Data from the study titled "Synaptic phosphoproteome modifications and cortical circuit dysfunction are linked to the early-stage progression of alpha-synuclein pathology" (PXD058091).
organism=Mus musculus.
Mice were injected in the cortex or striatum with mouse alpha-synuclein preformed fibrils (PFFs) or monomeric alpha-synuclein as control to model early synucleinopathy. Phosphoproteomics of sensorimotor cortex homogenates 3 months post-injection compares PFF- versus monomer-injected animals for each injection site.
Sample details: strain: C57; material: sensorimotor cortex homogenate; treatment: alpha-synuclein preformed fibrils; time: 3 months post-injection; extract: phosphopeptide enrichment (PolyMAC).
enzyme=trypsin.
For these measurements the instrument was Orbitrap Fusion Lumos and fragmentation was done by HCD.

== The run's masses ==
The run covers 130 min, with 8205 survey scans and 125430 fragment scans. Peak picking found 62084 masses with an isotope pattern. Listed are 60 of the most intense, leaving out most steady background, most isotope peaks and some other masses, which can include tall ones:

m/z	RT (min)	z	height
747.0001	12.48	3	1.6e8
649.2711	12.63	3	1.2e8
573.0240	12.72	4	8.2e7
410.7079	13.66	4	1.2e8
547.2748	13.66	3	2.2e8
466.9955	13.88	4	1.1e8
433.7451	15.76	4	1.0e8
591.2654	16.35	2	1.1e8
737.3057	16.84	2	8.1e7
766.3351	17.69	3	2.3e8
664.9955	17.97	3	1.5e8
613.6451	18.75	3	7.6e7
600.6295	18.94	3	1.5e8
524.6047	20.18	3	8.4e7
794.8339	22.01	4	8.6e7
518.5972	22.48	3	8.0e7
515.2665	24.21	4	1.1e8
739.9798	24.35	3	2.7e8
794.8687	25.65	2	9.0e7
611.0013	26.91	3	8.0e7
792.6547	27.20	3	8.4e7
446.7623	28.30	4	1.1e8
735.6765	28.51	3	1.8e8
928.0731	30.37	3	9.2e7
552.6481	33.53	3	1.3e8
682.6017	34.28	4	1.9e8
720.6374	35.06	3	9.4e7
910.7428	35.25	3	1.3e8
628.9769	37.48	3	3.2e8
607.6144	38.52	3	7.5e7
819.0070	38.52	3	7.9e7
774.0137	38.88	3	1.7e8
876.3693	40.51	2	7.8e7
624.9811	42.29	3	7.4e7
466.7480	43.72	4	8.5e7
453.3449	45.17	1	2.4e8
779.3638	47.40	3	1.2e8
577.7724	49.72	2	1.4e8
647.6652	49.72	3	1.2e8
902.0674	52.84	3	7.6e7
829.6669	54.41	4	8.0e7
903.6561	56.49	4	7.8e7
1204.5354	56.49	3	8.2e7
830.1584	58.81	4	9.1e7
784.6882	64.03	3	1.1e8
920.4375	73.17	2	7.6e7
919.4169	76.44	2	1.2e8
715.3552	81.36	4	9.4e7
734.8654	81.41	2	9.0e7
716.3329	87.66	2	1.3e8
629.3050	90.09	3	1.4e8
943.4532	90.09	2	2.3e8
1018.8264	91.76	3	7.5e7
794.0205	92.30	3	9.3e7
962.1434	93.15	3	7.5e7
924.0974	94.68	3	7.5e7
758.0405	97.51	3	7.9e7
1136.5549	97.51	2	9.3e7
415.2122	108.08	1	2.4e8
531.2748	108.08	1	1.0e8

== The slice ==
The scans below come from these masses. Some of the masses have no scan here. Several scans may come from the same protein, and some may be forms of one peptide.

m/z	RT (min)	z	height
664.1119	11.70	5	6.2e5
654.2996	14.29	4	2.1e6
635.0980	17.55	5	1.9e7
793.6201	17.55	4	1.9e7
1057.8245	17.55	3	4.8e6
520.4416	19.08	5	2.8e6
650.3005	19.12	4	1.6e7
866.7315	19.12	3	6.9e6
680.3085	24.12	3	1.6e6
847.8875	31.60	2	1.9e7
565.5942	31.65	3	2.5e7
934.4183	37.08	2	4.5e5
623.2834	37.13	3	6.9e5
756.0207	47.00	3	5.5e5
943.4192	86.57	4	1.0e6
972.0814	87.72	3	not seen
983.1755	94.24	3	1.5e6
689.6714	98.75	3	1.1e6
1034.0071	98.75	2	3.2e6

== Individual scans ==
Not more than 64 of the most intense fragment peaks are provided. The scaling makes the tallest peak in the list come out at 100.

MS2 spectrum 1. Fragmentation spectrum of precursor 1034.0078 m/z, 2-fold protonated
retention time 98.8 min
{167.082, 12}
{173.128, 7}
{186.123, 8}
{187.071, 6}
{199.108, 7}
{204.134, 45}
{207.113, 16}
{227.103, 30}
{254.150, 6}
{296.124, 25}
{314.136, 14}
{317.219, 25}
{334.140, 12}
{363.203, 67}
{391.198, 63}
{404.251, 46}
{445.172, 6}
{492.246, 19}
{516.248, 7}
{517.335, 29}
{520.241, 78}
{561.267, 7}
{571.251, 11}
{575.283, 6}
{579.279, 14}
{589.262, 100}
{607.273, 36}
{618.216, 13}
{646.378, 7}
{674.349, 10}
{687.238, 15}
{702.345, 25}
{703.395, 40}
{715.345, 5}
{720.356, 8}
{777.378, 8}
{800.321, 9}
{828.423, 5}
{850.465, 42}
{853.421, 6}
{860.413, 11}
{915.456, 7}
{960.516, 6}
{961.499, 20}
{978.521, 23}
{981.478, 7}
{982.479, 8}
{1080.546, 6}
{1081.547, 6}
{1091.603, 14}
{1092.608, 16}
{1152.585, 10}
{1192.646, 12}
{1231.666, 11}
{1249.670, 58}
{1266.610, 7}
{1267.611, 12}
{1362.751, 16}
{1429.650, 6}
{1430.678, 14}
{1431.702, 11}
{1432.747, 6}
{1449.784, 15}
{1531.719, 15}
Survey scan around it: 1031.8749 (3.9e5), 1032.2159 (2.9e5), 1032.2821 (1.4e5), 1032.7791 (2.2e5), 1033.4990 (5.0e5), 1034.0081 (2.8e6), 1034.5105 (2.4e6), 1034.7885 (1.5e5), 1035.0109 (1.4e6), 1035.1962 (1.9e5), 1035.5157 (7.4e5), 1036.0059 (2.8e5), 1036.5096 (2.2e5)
Top candidate: (pyro)-QLS(ph)PESLGTLQFGELSLGK, near certain, 99%
Protein: Microtubule-associated protein 1A (Map1a, Q9QYR6)
Peak labels:
- 186.12: y2-H2O
- 187.07: internal GE
- 199.11: internal PE-CO
- 204.13: y2
- 207.11: b2-H2O
- 227.10: internal PE
- 296.12: internal PES-H2O
- 314.14: internal PES
- 317.22: y3
- 334.14: internal FGE
- 391.20: b4-H3PO4
- 404.25: y4
- 517.34: y5
- 520.24: b5-H3PO4
- 607.27: b6-H3PO4
- 618.22: b5
- 646.38: y6
- 687.24: b6-H2O
- 703.40: y7
- 720.36: b7-H3PO4
- 777.38: b8-H3PO4
- 800.32: b7-H2O
- 850.47: y8
- 960.52: y9-H2O
- 961.50: y9-NH3
- 978.52: y9
- 1091.60: y10
- 1092.61: y10 M+1
- 1192.65: y11
- 1231.67: y12-H2O
- 1249.67: y12
- 1362.75: y13
- 1432.75: y14-NH3
- 1449.78: y14
Likely co-fragmented peptide: YTSALTYDAVQVMTEAFR (2+), giving y7 853.42, y8 981.48, y9 1080.55, y11 1266.61

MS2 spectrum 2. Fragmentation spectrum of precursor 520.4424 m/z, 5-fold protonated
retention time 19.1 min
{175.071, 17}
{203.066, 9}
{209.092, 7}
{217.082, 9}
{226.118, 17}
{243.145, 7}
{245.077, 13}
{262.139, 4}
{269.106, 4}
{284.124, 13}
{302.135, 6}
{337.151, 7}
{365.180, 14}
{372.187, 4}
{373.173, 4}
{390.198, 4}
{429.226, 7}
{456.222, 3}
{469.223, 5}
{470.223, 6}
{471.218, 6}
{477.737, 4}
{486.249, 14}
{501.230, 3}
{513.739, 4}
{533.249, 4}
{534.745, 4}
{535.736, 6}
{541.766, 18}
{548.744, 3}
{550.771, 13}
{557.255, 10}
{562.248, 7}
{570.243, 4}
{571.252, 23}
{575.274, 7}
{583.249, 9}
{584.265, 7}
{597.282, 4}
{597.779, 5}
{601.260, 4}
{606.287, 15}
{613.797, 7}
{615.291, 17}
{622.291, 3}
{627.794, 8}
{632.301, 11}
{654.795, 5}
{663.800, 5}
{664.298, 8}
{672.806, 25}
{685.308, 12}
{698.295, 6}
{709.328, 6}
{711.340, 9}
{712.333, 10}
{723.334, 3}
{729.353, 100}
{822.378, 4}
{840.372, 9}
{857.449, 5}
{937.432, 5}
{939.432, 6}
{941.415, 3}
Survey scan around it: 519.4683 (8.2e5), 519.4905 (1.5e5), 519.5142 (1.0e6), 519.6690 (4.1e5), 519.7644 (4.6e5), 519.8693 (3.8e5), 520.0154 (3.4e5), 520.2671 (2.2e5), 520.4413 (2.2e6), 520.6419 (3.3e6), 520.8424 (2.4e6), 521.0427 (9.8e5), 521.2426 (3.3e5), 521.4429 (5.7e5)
Top candidate: DSVMHQKDEALDEENKPGGQQDK, near certain, 99%
Protein: Microtubule-associated protein 1A (Map1a, Q9QYR6)
Peak labels:
- 175.07: a2
- 203.07: b2
- 217.08: internal DE-CO
- 243.15: internal NK
- 245.08: internal DE
- 262.14: y2
- 269.11: internal MH
- 284.12: b3-H2O
- 302.14: b3
- 365.18: y7^2+
- 372.19: y3-H2O
- 373.17: y3-NH3
- 390.20: y3
- 429.23: y8^2+
- 477.74: y9-NH3^2+
- 486.25: y9^2+
- 501.23: y4-NH3
- 535.74: b9^2+
- 541.77: y10-H2O^2+
- 550.77: y10^2+
- 562.25: b10-H2O^2+
- 571.25: b10^2+
- 575.27: y5
- 583.25: internal PGGQQD
- 606.29: y11-H2O^2+
- 615.29: y11^2+
- 627.79: b11^2+
- 632.30: y6
- 663.80: y12-H2O^2+
- 664.30: y12-NH3^2+
- 672.81: y12^2+
- 685.31: b12^2+
- 698.30: b6
- 711.34: y7-H2O
- 712.33: y7-NH3
- 729.35: y7
- 857.45: y8
- 941.42: b8

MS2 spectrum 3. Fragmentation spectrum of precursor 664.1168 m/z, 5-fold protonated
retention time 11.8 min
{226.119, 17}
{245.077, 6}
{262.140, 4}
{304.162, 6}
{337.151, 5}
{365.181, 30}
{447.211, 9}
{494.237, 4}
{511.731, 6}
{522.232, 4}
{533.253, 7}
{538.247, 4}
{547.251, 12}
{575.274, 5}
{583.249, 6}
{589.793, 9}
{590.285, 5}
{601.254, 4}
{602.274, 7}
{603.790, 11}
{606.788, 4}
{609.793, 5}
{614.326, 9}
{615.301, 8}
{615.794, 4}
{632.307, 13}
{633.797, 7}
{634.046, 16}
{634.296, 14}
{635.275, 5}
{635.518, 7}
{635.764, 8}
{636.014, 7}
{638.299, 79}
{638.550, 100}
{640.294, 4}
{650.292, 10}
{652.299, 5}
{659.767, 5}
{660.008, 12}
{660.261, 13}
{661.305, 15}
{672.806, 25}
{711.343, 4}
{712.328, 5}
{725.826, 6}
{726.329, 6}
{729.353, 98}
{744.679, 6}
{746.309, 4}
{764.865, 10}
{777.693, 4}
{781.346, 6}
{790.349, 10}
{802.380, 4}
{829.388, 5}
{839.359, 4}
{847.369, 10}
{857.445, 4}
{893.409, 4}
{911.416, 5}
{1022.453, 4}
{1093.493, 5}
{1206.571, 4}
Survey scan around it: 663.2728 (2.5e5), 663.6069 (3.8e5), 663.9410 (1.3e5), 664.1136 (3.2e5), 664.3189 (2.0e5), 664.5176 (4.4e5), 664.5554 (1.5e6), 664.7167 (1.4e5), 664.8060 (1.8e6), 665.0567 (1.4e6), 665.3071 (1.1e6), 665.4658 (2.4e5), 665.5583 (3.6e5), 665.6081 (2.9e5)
Against scan 2, the neutral mass is about 718.37 Da heavier. Shared peaks include that scan's y2, y5, y7, y7^2+, y8 and y12^2+.
Top candidate: AALVQRDS(ph)VMHQKDEALDEENKPGGQQDK, very likely, 90%
Protein: Microtubule-associated protein 1A (Map1a, Q9QYR6)
Peak labels:
- 262.14: y2
- 365.18: y7^2+
- 575.27: y5
- 583.25: internal PGGQQD
- 634.30: y17^3+
- 672.81: y12^2+
- 711.34: y7-H2O
- 712.33: y7-NH3
- 729.35: y7
- 764.87: y14^2+
- 829.39: y15^2+
- 857.45: y8

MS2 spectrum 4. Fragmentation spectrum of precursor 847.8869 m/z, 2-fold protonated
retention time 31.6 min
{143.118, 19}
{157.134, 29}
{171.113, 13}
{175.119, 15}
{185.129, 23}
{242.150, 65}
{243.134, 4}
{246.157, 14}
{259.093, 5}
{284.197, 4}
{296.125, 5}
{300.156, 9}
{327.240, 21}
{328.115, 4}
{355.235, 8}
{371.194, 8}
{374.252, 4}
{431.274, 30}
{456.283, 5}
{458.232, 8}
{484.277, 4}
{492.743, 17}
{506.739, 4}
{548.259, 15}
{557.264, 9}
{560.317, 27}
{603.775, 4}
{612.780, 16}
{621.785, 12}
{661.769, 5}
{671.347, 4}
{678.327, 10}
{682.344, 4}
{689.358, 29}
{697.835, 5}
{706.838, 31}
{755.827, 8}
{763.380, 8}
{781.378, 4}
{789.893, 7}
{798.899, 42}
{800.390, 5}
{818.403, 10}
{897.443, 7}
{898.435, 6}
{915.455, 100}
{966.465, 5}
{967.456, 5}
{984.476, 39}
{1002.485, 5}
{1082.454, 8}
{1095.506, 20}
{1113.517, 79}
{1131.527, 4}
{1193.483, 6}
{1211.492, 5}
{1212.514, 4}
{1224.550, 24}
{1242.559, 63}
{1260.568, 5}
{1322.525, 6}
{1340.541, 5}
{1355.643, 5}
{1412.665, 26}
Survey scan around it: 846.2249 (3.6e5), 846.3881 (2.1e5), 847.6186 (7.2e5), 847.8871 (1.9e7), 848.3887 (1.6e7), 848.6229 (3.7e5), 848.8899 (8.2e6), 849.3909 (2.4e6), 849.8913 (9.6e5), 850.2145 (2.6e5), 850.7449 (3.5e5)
Top candidate: ALGLEES(ph)PEEEGKAR, near certain, 99%
Protein: Microtubule-associated protein 1A (Map1a, Q9QYR6)
Peak labels:
- 143.12: internal LG-CO
- 157.13: a2
- 171.11: internal LG
- 175.12: y1
- 185.13: b2
- 242.15: b3
- 243.13: internal LE
- 246.16: y2
- 259.09: internal EE
- 284.20: internal LGL
- 300.16: internal GLE
- 327.24: a4
- 355.24: b4
- 374.25: y3
- 431.27: y4
- 456.28: a5
- 458.23: y8^2+
- 484.28: b5
- 492.74: y9-H3PO4^2+
- 557.26: y10-H3PO4^2+
- 560.32: y5
- 621.79: y11-H3PO4^2+
- 661.77: y11-H2O^2+
- 671.35: y6-H2O
- 678.33: y12-H3PO4^2+
- 682.34: b7-H3PO4
- 689.36: y6
- 706.84: y13-H3PO4^2+
- 755.83: y13^2+
- 763.38: y14-H3PO4^2+
- 798.90: parent-H3PO4^2+
- 800.39: y7-H2O
- 818.40: y7
- 897.44: y8-H2O
- 898.44: y8-NH3
- 915.46: y8
- 984.48: y9-H3PO4
- 1082.45: y9
- 1113.52: y10-H3PO4
- 1193.48: y10-H2O
- 1211.49: y10
- 1242.56: y11-H3PO4
- 1322.53: y11-H2O
- 1340.54: y11
- 1355.64: y12-H3PO4
- 1412.67: y13-H3PO4

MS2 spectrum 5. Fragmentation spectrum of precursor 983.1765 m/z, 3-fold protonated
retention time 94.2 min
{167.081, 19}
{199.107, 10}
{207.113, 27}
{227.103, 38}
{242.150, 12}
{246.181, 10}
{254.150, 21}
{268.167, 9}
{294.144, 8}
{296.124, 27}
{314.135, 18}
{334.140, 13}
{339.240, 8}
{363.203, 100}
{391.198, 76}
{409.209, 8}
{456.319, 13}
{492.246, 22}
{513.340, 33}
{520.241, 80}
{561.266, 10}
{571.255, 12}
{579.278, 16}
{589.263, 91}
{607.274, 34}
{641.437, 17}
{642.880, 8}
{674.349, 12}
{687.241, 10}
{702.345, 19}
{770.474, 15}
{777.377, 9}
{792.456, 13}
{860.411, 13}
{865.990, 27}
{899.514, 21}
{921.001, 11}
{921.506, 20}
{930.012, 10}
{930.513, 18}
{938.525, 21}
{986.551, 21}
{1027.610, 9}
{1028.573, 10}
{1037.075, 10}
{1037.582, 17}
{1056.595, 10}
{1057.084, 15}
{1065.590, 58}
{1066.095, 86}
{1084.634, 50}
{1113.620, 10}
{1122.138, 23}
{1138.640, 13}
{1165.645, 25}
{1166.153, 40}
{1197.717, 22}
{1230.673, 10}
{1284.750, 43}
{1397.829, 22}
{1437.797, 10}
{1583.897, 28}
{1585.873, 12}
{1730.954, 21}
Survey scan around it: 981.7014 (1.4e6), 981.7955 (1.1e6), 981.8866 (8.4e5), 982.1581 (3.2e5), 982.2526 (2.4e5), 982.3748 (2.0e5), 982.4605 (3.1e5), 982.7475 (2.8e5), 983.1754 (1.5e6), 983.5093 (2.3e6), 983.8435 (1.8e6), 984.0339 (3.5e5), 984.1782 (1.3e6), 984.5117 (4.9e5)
Against scan 1, this peptide measures about 880.51 Da heavier. Shifted by that mass: that scan's y2 to 1084.63 (y10 here), y3 to 1197.72 (y11 here), y4 to 1284.75 (y12 here), y5 to 1397.83 (y13 here), y7 to 1583.90 (y15 here).
Top candidate: (pyro)-QLS(ph)PESLGTLQFGELSLGKEEKGPLVK, near certain, 99%
Protein: Microtubule-associated protein 1A (Map1a, Q9QYR6)
Peak labels:
- 199.11: internal PE-CO
- 207.11: b2-H2O
- 227.10: internal PE
- 242.15: internal LQ
- 246.18: y2
- 268.17: internal GPL
- 294.14: b3-H3PO4
- 296.12: internal PES-H2O
- 314.14: internal PES
- 334.14: internal FGE
- 391.20: b4-H3PO4
- 456.32: y4
- 513.34: y5
- 520.24: b5-H3PO4
- 607.27: b6-H3PO4
- 641.44: y6
- 642.88: y12^2+
- 687.24: b6-H2O
- 770.47: y7
- 777.38: b8-H3PO4
- 792.46: y15^2+
- 865.99: y16^2+
- 899.51: y8
- 921.00: y17-H2O^2+
- 921.51: y17-NH3^2+
- 930.01: y17^2+
- 930.51: y17^2+ M+1
- 986.55: y18^2+
- 1027.61: y9
- 1028.57: y19-NH3^2+
- 1037.08: y19^2+
- 1037.58: y19^2+ M+1
- 1056.60: y20-H2O^2+
- 1057.08: y20-NH3^2+
- 1065.59: y20^2+
- 1066.10: y20^2+ M+1
- 1084.63: y10
- 1113.62: y21-NH3^2+
- 1122.14: y21^2+
- 1165.65: y22^2+
- 1166.15: y22^2+ M+1
- 1197.72: y11
- 1284.75: y12
- 1397.83: y13
- 1583.90: y15
- 1730.95: y16

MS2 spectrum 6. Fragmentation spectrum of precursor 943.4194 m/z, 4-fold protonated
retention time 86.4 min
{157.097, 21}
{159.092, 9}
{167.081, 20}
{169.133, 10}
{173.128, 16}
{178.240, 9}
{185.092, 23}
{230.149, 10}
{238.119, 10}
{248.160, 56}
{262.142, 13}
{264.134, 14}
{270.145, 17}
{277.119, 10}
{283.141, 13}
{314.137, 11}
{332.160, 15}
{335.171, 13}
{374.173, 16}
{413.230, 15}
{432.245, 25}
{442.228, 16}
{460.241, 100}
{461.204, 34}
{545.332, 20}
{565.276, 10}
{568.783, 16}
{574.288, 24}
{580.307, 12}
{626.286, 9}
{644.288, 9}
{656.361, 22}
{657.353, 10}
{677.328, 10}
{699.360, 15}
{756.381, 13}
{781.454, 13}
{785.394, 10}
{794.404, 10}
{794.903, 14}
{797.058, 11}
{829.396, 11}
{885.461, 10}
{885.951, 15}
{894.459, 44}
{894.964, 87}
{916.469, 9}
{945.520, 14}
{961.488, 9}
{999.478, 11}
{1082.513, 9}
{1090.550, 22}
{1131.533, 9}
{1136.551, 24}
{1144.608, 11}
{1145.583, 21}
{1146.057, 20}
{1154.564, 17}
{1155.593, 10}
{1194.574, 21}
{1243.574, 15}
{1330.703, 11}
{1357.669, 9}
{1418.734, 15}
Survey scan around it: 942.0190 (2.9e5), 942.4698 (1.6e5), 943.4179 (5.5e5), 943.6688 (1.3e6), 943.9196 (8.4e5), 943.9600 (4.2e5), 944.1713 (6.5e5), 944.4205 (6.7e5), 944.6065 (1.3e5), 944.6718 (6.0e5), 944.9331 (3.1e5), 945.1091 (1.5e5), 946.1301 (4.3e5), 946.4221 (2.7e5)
Top candidate: SPFEIIS(ph)PPAS(ph)PPEMTGQRVPSAPGQES(ph)PVPDTK, likely, 65% / SPFEIIS(ph)PPASPPEMT(ph)GQRVPSAPGQES(ph)PVPDTK, long shot, 10% / another sequence or form, long shot, 25%
Same sequence; the site is what is uncertain.
Protein: Microtubule-associated protein 1A (Map1a, Q9QYR6), if the peptide is right
Peak labels (first sequence):
- 157.10: a2
- 167.08: b2-H2O
- 185.09: b2
- 230.15: y2-H2O
- 248.16: y2
- 283.14: internal PGQ
- 314.14: internal PDT
- 332.16: b3
- 374.17: internal PFE
- 442.23: y4-H2O
- 460.24: y4
- 461.20: b4
- 568.78: y11-H3PO4^2+
- 574.29: b5
- 644.29: y12-H2O^2+
- 656.36: y6
- 916.47: y18-H3PO4^2+
- 1136.55: y11-H3PO4

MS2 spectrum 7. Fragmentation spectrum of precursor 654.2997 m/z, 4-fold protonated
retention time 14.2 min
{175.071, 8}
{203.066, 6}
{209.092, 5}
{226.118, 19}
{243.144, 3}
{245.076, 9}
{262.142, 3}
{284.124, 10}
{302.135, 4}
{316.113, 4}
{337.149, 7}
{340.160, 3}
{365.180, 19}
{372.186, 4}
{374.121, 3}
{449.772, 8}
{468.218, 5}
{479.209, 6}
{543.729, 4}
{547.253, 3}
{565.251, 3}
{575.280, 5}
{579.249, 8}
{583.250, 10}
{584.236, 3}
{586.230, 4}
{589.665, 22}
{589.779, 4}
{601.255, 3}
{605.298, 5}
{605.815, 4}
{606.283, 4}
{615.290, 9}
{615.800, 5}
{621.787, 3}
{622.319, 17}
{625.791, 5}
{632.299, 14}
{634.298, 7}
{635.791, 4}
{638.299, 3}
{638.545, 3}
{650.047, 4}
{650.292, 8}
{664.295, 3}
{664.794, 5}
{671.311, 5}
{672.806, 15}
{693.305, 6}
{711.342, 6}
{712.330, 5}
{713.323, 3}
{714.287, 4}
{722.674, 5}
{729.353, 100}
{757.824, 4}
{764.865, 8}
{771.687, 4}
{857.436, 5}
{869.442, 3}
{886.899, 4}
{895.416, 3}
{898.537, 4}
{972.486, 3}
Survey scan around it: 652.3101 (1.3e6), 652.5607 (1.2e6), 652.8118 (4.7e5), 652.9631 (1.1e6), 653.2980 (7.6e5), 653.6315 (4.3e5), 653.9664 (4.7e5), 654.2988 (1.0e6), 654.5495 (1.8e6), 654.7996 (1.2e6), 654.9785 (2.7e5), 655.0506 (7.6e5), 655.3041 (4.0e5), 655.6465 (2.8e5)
Relative to scan 2, the neutral mass is about 15.99 Da heavier. Recurring here: that scan's b3, y2, y5, y6, y7, y7^2+, y11^2+ and y12^2+. Moved by the same mass, divided by the ion's charge: scan 2's b6 to 714.29, b9^2+ to 543.73, b10^2+ to 579.25, b11^2+ to 635.79, b12^2+ to 693.31.
Top candidate: DSVM(ox)HQKDEALDEENKPGGQQDK, near certain, 99%
Protein: Microtubule-associated protein 1A (Map1a, Q9QYR6)
Peak labels:
- 175.07: a2
- 203.07: b2
- 243.14: internal NK
- 245.08: internal DE
- 262.14: y2
- 284.12: b3-H2O
- 302.14: b3
- 316.11: internal DEA
- 340.16: internal PGGQ
- 365.18: y7^2+
- 372.19: y3-H2O
- 374.12: internal DEE
- 468.22: internal PGGQQ
- 479.21: b8^2+
- 543.73: b9^2+
- 575.28: y5
- 579.25: b10^2+
- 583.25: internal PGGQQD
- 586.23: b5
- 606.28: y11-H2O^2+
- 615.29: y11^2+
- 632.30: y6
- 634.30: y17^3+
- 635.79: b11^2+
- 638.30: parent-CH4SO^4+
- 638.55: parent-CH4SO^4+ M+1
- 650.05: parent-NH3^4+
- 650.29: b6-CH4SO
- 664.30: y12-NH3^2+
- 664.79: y12-NH3^2+ M+1
- 672.81: y12^2+
- 693.31: b12^2+
- 711.34: y7-H2O
- 712.33: y7-NH3
- 714.29: b6
- 722.67: y19^3+
- 729.35: y7
- 757.82: b13^2+
- 764.87: y14^2+
- 771.69: y20^3+
- 886.90: y16^2+

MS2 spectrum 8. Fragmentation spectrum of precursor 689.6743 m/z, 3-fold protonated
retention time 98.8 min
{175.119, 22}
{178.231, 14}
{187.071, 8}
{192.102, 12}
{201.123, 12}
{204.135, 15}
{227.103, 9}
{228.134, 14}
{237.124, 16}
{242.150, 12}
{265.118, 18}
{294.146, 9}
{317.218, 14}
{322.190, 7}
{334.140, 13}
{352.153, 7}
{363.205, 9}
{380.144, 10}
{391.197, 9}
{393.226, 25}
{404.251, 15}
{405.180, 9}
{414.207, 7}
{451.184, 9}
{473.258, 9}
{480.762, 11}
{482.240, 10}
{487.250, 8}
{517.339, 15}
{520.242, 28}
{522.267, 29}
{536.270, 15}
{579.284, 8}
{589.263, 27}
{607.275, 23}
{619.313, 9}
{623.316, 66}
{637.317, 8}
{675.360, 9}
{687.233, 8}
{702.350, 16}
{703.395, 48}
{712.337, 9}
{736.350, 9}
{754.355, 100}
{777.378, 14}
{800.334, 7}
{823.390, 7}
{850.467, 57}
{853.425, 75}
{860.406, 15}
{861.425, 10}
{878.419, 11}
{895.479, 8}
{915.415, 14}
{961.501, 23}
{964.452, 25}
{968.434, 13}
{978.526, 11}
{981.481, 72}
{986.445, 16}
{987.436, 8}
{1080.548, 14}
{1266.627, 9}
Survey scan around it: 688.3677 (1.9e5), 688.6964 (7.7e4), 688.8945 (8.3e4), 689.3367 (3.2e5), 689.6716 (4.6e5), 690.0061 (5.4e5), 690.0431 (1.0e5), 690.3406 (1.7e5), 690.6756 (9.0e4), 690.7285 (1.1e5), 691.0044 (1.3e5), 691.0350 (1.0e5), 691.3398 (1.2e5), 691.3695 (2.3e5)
Same neutral mass as scan 1, in a different charge state and at about the same time. The peaks in common include that scan's y2, y3, y4, y5, y7, y8 and y9.
Top candidate: (pyro)-QLS(ph)PESLGTLQFGELSLGK, near certain, 99%
Protein: Microtubule-associated protein 1A (Map1a, Q9QYR6)
Peak labels:
- 204.14: y2
- 294.15: b3-H3PO4
- 317.22: y3
- 334.14: internal FGE
- 391.20: b4-H3PO4
- 404.25: y4
- 480.76: y9-H2O^2+
- 517.34: y5
- 520.24: b5-H3PO4
- 607.28: b6-H3PO4
- 687.23: b6-H2O
- 703.40: y7
- 777.38: b8-H3PO4
- 850.47: y8
- 878.42: b9-H3PO4
- 961.50: y9-NH3
- 978.53: y9
- 1266.63: b12-H3PO4
Likely co-fragmented peptide: YTSALTYDAVQVMTEAFR (3+), giving y1 175.12, b2 265.12, y2 322.19, y3 393.23, y4 522.27, b5 536.27, y5 623.32, b6 637.32, y6 754.36, y7 853.43, b8 915.42, y8 981.48, b9 986.45, y9 1080.55

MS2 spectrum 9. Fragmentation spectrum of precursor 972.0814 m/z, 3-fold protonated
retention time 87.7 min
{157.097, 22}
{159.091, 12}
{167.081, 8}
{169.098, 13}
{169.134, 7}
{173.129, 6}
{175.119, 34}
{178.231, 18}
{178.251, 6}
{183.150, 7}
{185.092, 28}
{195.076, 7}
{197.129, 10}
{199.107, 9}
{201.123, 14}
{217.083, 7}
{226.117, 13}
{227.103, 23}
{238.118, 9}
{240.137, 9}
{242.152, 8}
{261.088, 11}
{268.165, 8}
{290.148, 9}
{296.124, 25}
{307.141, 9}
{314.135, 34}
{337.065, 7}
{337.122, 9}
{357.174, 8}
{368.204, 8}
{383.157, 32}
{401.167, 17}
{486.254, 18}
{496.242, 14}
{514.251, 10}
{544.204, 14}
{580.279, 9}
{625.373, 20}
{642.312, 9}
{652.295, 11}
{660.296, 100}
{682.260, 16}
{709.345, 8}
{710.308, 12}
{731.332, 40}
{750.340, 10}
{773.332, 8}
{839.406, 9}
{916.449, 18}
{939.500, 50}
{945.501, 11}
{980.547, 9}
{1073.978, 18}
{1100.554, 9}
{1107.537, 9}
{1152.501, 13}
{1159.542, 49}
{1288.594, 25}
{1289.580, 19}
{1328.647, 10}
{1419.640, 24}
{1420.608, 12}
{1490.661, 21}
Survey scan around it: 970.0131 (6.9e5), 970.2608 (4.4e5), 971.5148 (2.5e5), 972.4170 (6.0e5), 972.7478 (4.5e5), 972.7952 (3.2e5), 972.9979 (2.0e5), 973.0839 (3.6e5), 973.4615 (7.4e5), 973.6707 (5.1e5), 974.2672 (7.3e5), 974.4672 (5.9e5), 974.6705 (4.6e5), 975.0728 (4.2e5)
Top candidate: SPESLSS(ph)PAMEDLAMEWGGKAPGSEDR, very likely, 90% / SPESLS(ph)SPAMEDLAMEWGGKAPGSEDR, long shot, 10%
Same sequence; the site is what is uncertain.
Protein: Microtubule-associated protein 1A (Map1a, Q9QYR6)
Peak labels (first sequence):
- 157.10: a2
- 159.09: imm. W
- 167.08: b2-H2O
- 169.10: internal PA
- 173.13: internal SL-CO
- 175.12: y1
- 185.09: b2
- 199.11: internal PE-CO
- 201.12: internal SL
- 217.08: internal ES
- 226.12: internal APG
- 227.10: internal PE
- 261.09: internal ME
- 290.15: y2
- 296.12: b3-H2O
- 314.14: b3
- 383.16: b4-H2O
- 401.17: b4
- 486.25: a5
- 496.24: b5-H2O
- 514.25: b5
- 544.20: internal PAMED
- 580.28: y11^2+
- 660.30: y6
- 731.33: y7
- 916.45: y9
- 1073.98: y20^2+
- 1159.54: y11
- 1288.59: y12
- 1419.64: y13
- 1490.66: y14

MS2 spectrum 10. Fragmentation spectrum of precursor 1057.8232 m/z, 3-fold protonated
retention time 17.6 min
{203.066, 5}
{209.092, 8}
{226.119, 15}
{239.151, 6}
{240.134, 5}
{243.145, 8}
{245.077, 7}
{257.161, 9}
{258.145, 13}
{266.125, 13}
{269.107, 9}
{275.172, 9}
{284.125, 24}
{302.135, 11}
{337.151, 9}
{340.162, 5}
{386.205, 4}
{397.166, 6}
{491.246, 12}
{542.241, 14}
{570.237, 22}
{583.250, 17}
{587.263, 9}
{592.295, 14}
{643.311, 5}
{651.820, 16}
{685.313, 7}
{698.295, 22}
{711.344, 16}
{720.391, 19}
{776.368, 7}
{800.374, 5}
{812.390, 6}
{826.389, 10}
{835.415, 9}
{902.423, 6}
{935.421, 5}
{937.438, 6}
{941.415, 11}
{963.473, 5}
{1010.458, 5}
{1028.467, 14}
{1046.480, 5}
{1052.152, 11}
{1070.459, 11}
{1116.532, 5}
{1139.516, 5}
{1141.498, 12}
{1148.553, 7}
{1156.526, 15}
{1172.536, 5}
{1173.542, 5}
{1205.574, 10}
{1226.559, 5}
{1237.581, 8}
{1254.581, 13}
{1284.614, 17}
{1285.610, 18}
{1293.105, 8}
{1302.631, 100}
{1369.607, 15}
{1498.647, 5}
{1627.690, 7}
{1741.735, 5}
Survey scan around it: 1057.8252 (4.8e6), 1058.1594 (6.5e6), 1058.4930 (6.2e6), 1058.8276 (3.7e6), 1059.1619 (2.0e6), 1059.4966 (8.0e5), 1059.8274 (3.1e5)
Against scan 2, this peptide measures about 573.27 Da heavier. The peaks in common include scan 2's b2, b3, b6, b8 and b12^2+. Moved by the same mass: scan 2's y2 to 835.42 (y7 here), y3 to 963.47 (y8 here), y5 to 1148.55 (y10 here), y6 to 1205.57 (y11 here), y7 to 1302.63 (y12 here).
Top candidate: DSVMHQKDEALDEENKPGGQQDKTSEQK, near certain, 99%
Protein: Microtubule-associated protein 1A (Map1a, Q9QYR6)
Peak labels:
- 203.07: b2
- 243.15: internal NK
- 245.08: internal DE
- 257.16: y2-H2O
- 258.15: y2-NH3
- 266.13: internal HQ
- 269.11: internal MH
- 275.17: y2
- 284.13: b3-H2O
- 302.14: b3
- 340.16: internal PGGQ
- 386.21: y3-H2O
- 397.17: internal MHQ
- 491.25: y4
- 542.24: a5
- 570.24: b5
- 583.25: internal PGGQQD
- 592.30: y5
- 643.31: y12-NH3^2+
- 651.82: y12^2+
- 685.31: b12^2+
- 698.30: b6
- 720.39: y6
- 826.39: b7
- 835.42: y7
- 935.42: b16^2+
- 941.42: b8
- 963.47: y8
- 1052.15: parent-NH3^3+
- 1070.46: b9
- 1141.50: b10
- 1148.55: y10
- 1173.54: y21^2+
- 1205.57: y11
- 1237.58: y22^2+
- 1254.58: b11
- 1284.61: y12-H2O
- 1285.61: y12-NH3
- 1293.11: y23-NH3^2+
- 1302.63: y12
- 1369.61: b12
- 1498.65: b13
- 1627.69: b14
- 1741.74: b15

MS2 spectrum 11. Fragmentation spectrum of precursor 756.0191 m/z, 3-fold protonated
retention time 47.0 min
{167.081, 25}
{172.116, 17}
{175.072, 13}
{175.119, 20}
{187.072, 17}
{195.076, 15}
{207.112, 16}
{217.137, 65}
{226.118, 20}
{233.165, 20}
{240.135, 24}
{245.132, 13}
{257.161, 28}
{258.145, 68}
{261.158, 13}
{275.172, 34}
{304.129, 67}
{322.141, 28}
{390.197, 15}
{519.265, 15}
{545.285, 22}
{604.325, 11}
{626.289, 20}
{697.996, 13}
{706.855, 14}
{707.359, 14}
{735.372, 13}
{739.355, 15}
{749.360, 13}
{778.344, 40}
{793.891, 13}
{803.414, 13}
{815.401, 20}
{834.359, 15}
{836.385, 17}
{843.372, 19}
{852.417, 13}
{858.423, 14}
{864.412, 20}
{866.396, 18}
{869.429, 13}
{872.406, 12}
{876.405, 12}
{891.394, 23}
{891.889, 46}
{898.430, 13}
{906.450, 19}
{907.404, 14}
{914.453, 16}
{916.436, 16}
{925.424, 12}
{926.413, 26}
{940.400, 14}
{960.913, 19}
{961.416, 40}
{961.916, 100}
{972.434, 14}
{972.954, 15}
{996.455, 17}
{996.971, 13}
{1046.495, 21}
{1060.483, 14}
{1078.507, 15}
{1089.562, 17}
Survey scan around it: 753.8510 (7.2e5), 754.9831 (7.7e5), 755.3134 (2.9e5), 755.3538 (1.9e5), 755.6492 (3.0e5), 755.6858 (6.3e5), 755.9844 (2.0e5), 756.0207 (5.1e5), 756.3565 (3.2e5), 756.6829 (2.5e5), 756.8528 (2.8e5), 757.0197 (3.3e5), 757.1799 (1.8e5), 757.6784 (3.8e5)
Top candidate: SSFLEDKSTT(ph)PKEMTLDQK isolated at M+1, toss-up, 50% / SSFLEDKS(ph)TTPKEMTLDQK isolated at M+1, long shot, 25% / SSFLEDKST(ph)TPKEMTLDQK isolated at M+1, long shot, 20%
Same sequence; the site is what is uncertain.
Protein: Microtubule-associated protein 1A (Map1a, Q9QYR6)
Peak labels (first sequence):
- 175.07: b2
- 257.16: y2-H2O
- 258.15: y2-NH3
- 275.17: y2
- 304.13: b3-H2O
- 322.14: b3
- 390.20: y3
- 545.29: y9^2+
- 604.33: y5
- 735.37: y6
- 864.41: y7
- 876.41: b8-H2O
- 907.40: y15-NH3^2+
- 1078.51: b10-H3PO4
- 1089.56: y9

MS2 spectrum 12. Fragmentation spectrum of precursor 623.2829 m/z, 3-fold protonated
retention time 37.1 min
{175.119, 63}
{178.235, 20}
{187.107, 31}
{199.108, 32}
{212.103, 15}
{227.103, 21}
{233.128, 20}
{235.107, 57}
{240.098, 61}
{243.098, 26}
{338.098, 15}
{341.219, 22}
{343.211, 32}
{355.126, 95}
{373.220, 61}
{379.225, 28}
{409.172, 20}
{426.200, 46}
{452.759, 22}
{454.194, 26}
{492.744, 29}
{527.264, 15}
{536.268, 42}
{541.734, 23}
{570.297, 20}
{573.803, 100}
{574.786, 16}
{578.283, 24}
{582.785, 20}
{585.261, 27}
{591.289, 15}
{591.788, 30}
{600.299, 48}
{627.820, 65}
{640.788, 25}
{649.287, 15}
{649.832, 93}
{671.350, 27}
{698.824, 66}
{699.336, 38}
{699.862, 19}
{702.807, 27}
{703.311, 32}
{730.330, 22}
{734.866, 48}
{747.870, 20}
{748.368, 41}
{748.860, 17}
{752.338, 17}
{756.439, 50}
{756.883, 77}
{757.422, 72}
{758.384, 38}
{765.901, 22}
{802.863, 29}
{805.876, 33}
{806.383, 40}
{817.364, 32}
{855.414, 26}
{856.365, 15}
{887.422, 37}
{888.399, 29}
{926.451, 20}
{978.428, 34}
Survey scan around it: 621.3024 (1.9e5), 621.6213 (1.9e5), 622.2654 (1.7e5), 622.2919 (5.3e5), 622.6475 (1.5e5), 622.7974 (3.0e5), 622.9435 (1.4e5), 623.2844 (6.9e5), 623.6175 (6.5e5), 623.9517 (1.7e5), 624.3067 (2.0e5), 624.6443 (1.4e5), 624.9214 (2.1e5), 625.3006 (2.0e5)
Top candidate: EQDVVQGWRETS(ph)PTR, very likely, 85% / EQDVVQGWRET(ph)SPTR, long shot, 10%
Same sequence; the site is what is uncertain.
Protein: Microtubule-associated protein 1A (Map1a, Q9QYR6)
Peak labels (first sequence):
- 175.12: y1
- 240.10: b2-H2O
- 355.13: b3-H2O
- 373.22: y3
- 454.19: b4-H2O
- 536.27: y9-H3PO4^2+
- 585.26: y9^2+
- 600.30: y10-H3PO4^2+
- 649.29: y10^2+
- 649.83: y11-H3PO4^2+
- 698.82: y11^2+
- 699.34: b6
- 748.37: y12^2+
- 756.88: y13-H3PO4^2+
- 805.88: y13^2+
- 806.38: y13^2+ M+1

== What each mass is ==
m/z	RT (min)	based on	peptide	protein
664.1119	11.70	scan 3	AALVQRDS(ph)VMHQKDEALDEENKPGGQQDK	Map1a
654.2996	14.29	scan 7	DSVM(ox)HQKDEALDEENKPGGQQDK	Map1a
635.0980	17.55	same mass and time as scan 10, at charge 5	DSVMHQKDEALDEENKPGGQQDKTSEQK	Map1a
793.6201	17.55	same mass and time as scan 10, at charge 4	DSVMHQKDEALDEENKPGGQQDKTSEQK	Map1a
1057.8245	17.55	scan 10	DSVMHQKDEALDEENKPGGQQDKTSEQK	Map1a
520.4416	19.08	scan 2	DSVMHQKDEALDEENKPGGQQDK	Map1a
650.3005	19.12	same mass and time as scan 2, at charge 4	DSVMHQKDEALDEENKPGGQQDK	Map1a
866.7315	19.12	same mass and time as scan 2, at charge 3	DSVMHQKDEALDEENKPGGQQDK	Map1a
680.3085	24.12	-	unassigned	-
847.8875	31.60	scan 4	ALGLEES(ph)PEEEGKAR	Map1a
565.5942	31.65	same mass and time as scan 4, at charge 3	ALGLEES(ph)PEEEGKAR	Map1a
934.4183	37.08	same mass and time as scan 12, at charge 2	EQDVVQGWRETS(ph)PTR (site uncertain)	Map1a
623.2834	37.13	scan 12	EQDVVQGWRETS(ph)PTR (site uncertain)	Map1a
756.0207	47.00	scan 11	SSFLEDKSTT(ph)PKEMTLDQK isolated at M+1 (site uncertain)	Map1a
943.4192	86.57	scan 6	SPFEIIS(ph)PPAS(ph)PPEMTGQRVPSAPGQES(ph)PVPDTK (uncertain)	Map1a, if the peptide is right
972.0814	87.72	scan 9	SPESLSS(ph)PAMEDLAMEWGGKAPGSEDR (site uncertain)	Map1a
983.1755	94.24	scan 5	(pyro)-QLS(ph)PESLGTLQFGELSLGKEEKGPLVK	Map1a
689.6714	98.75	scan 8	(pyro)-QLS(ph)PESLGTLQFGELSLGK	Map1a
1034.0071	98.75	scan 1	(pyro)-QLS(ph)PESLGTLQFGELSLGK	Map1a

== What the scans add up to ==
- Scans 1, 2, 3, 4, 5, 7, 8, 9, 10, 11 and 12: 9 peptides of Microtubule-associated protein 1A (Map1a, Q9QYR6). These scans cover residues 1203-1229, 1310-1336, 1363-1396, 1561-1579, 1600-1614 and 1623-1637 of its 2776 residues. Scan 6 may belong here too.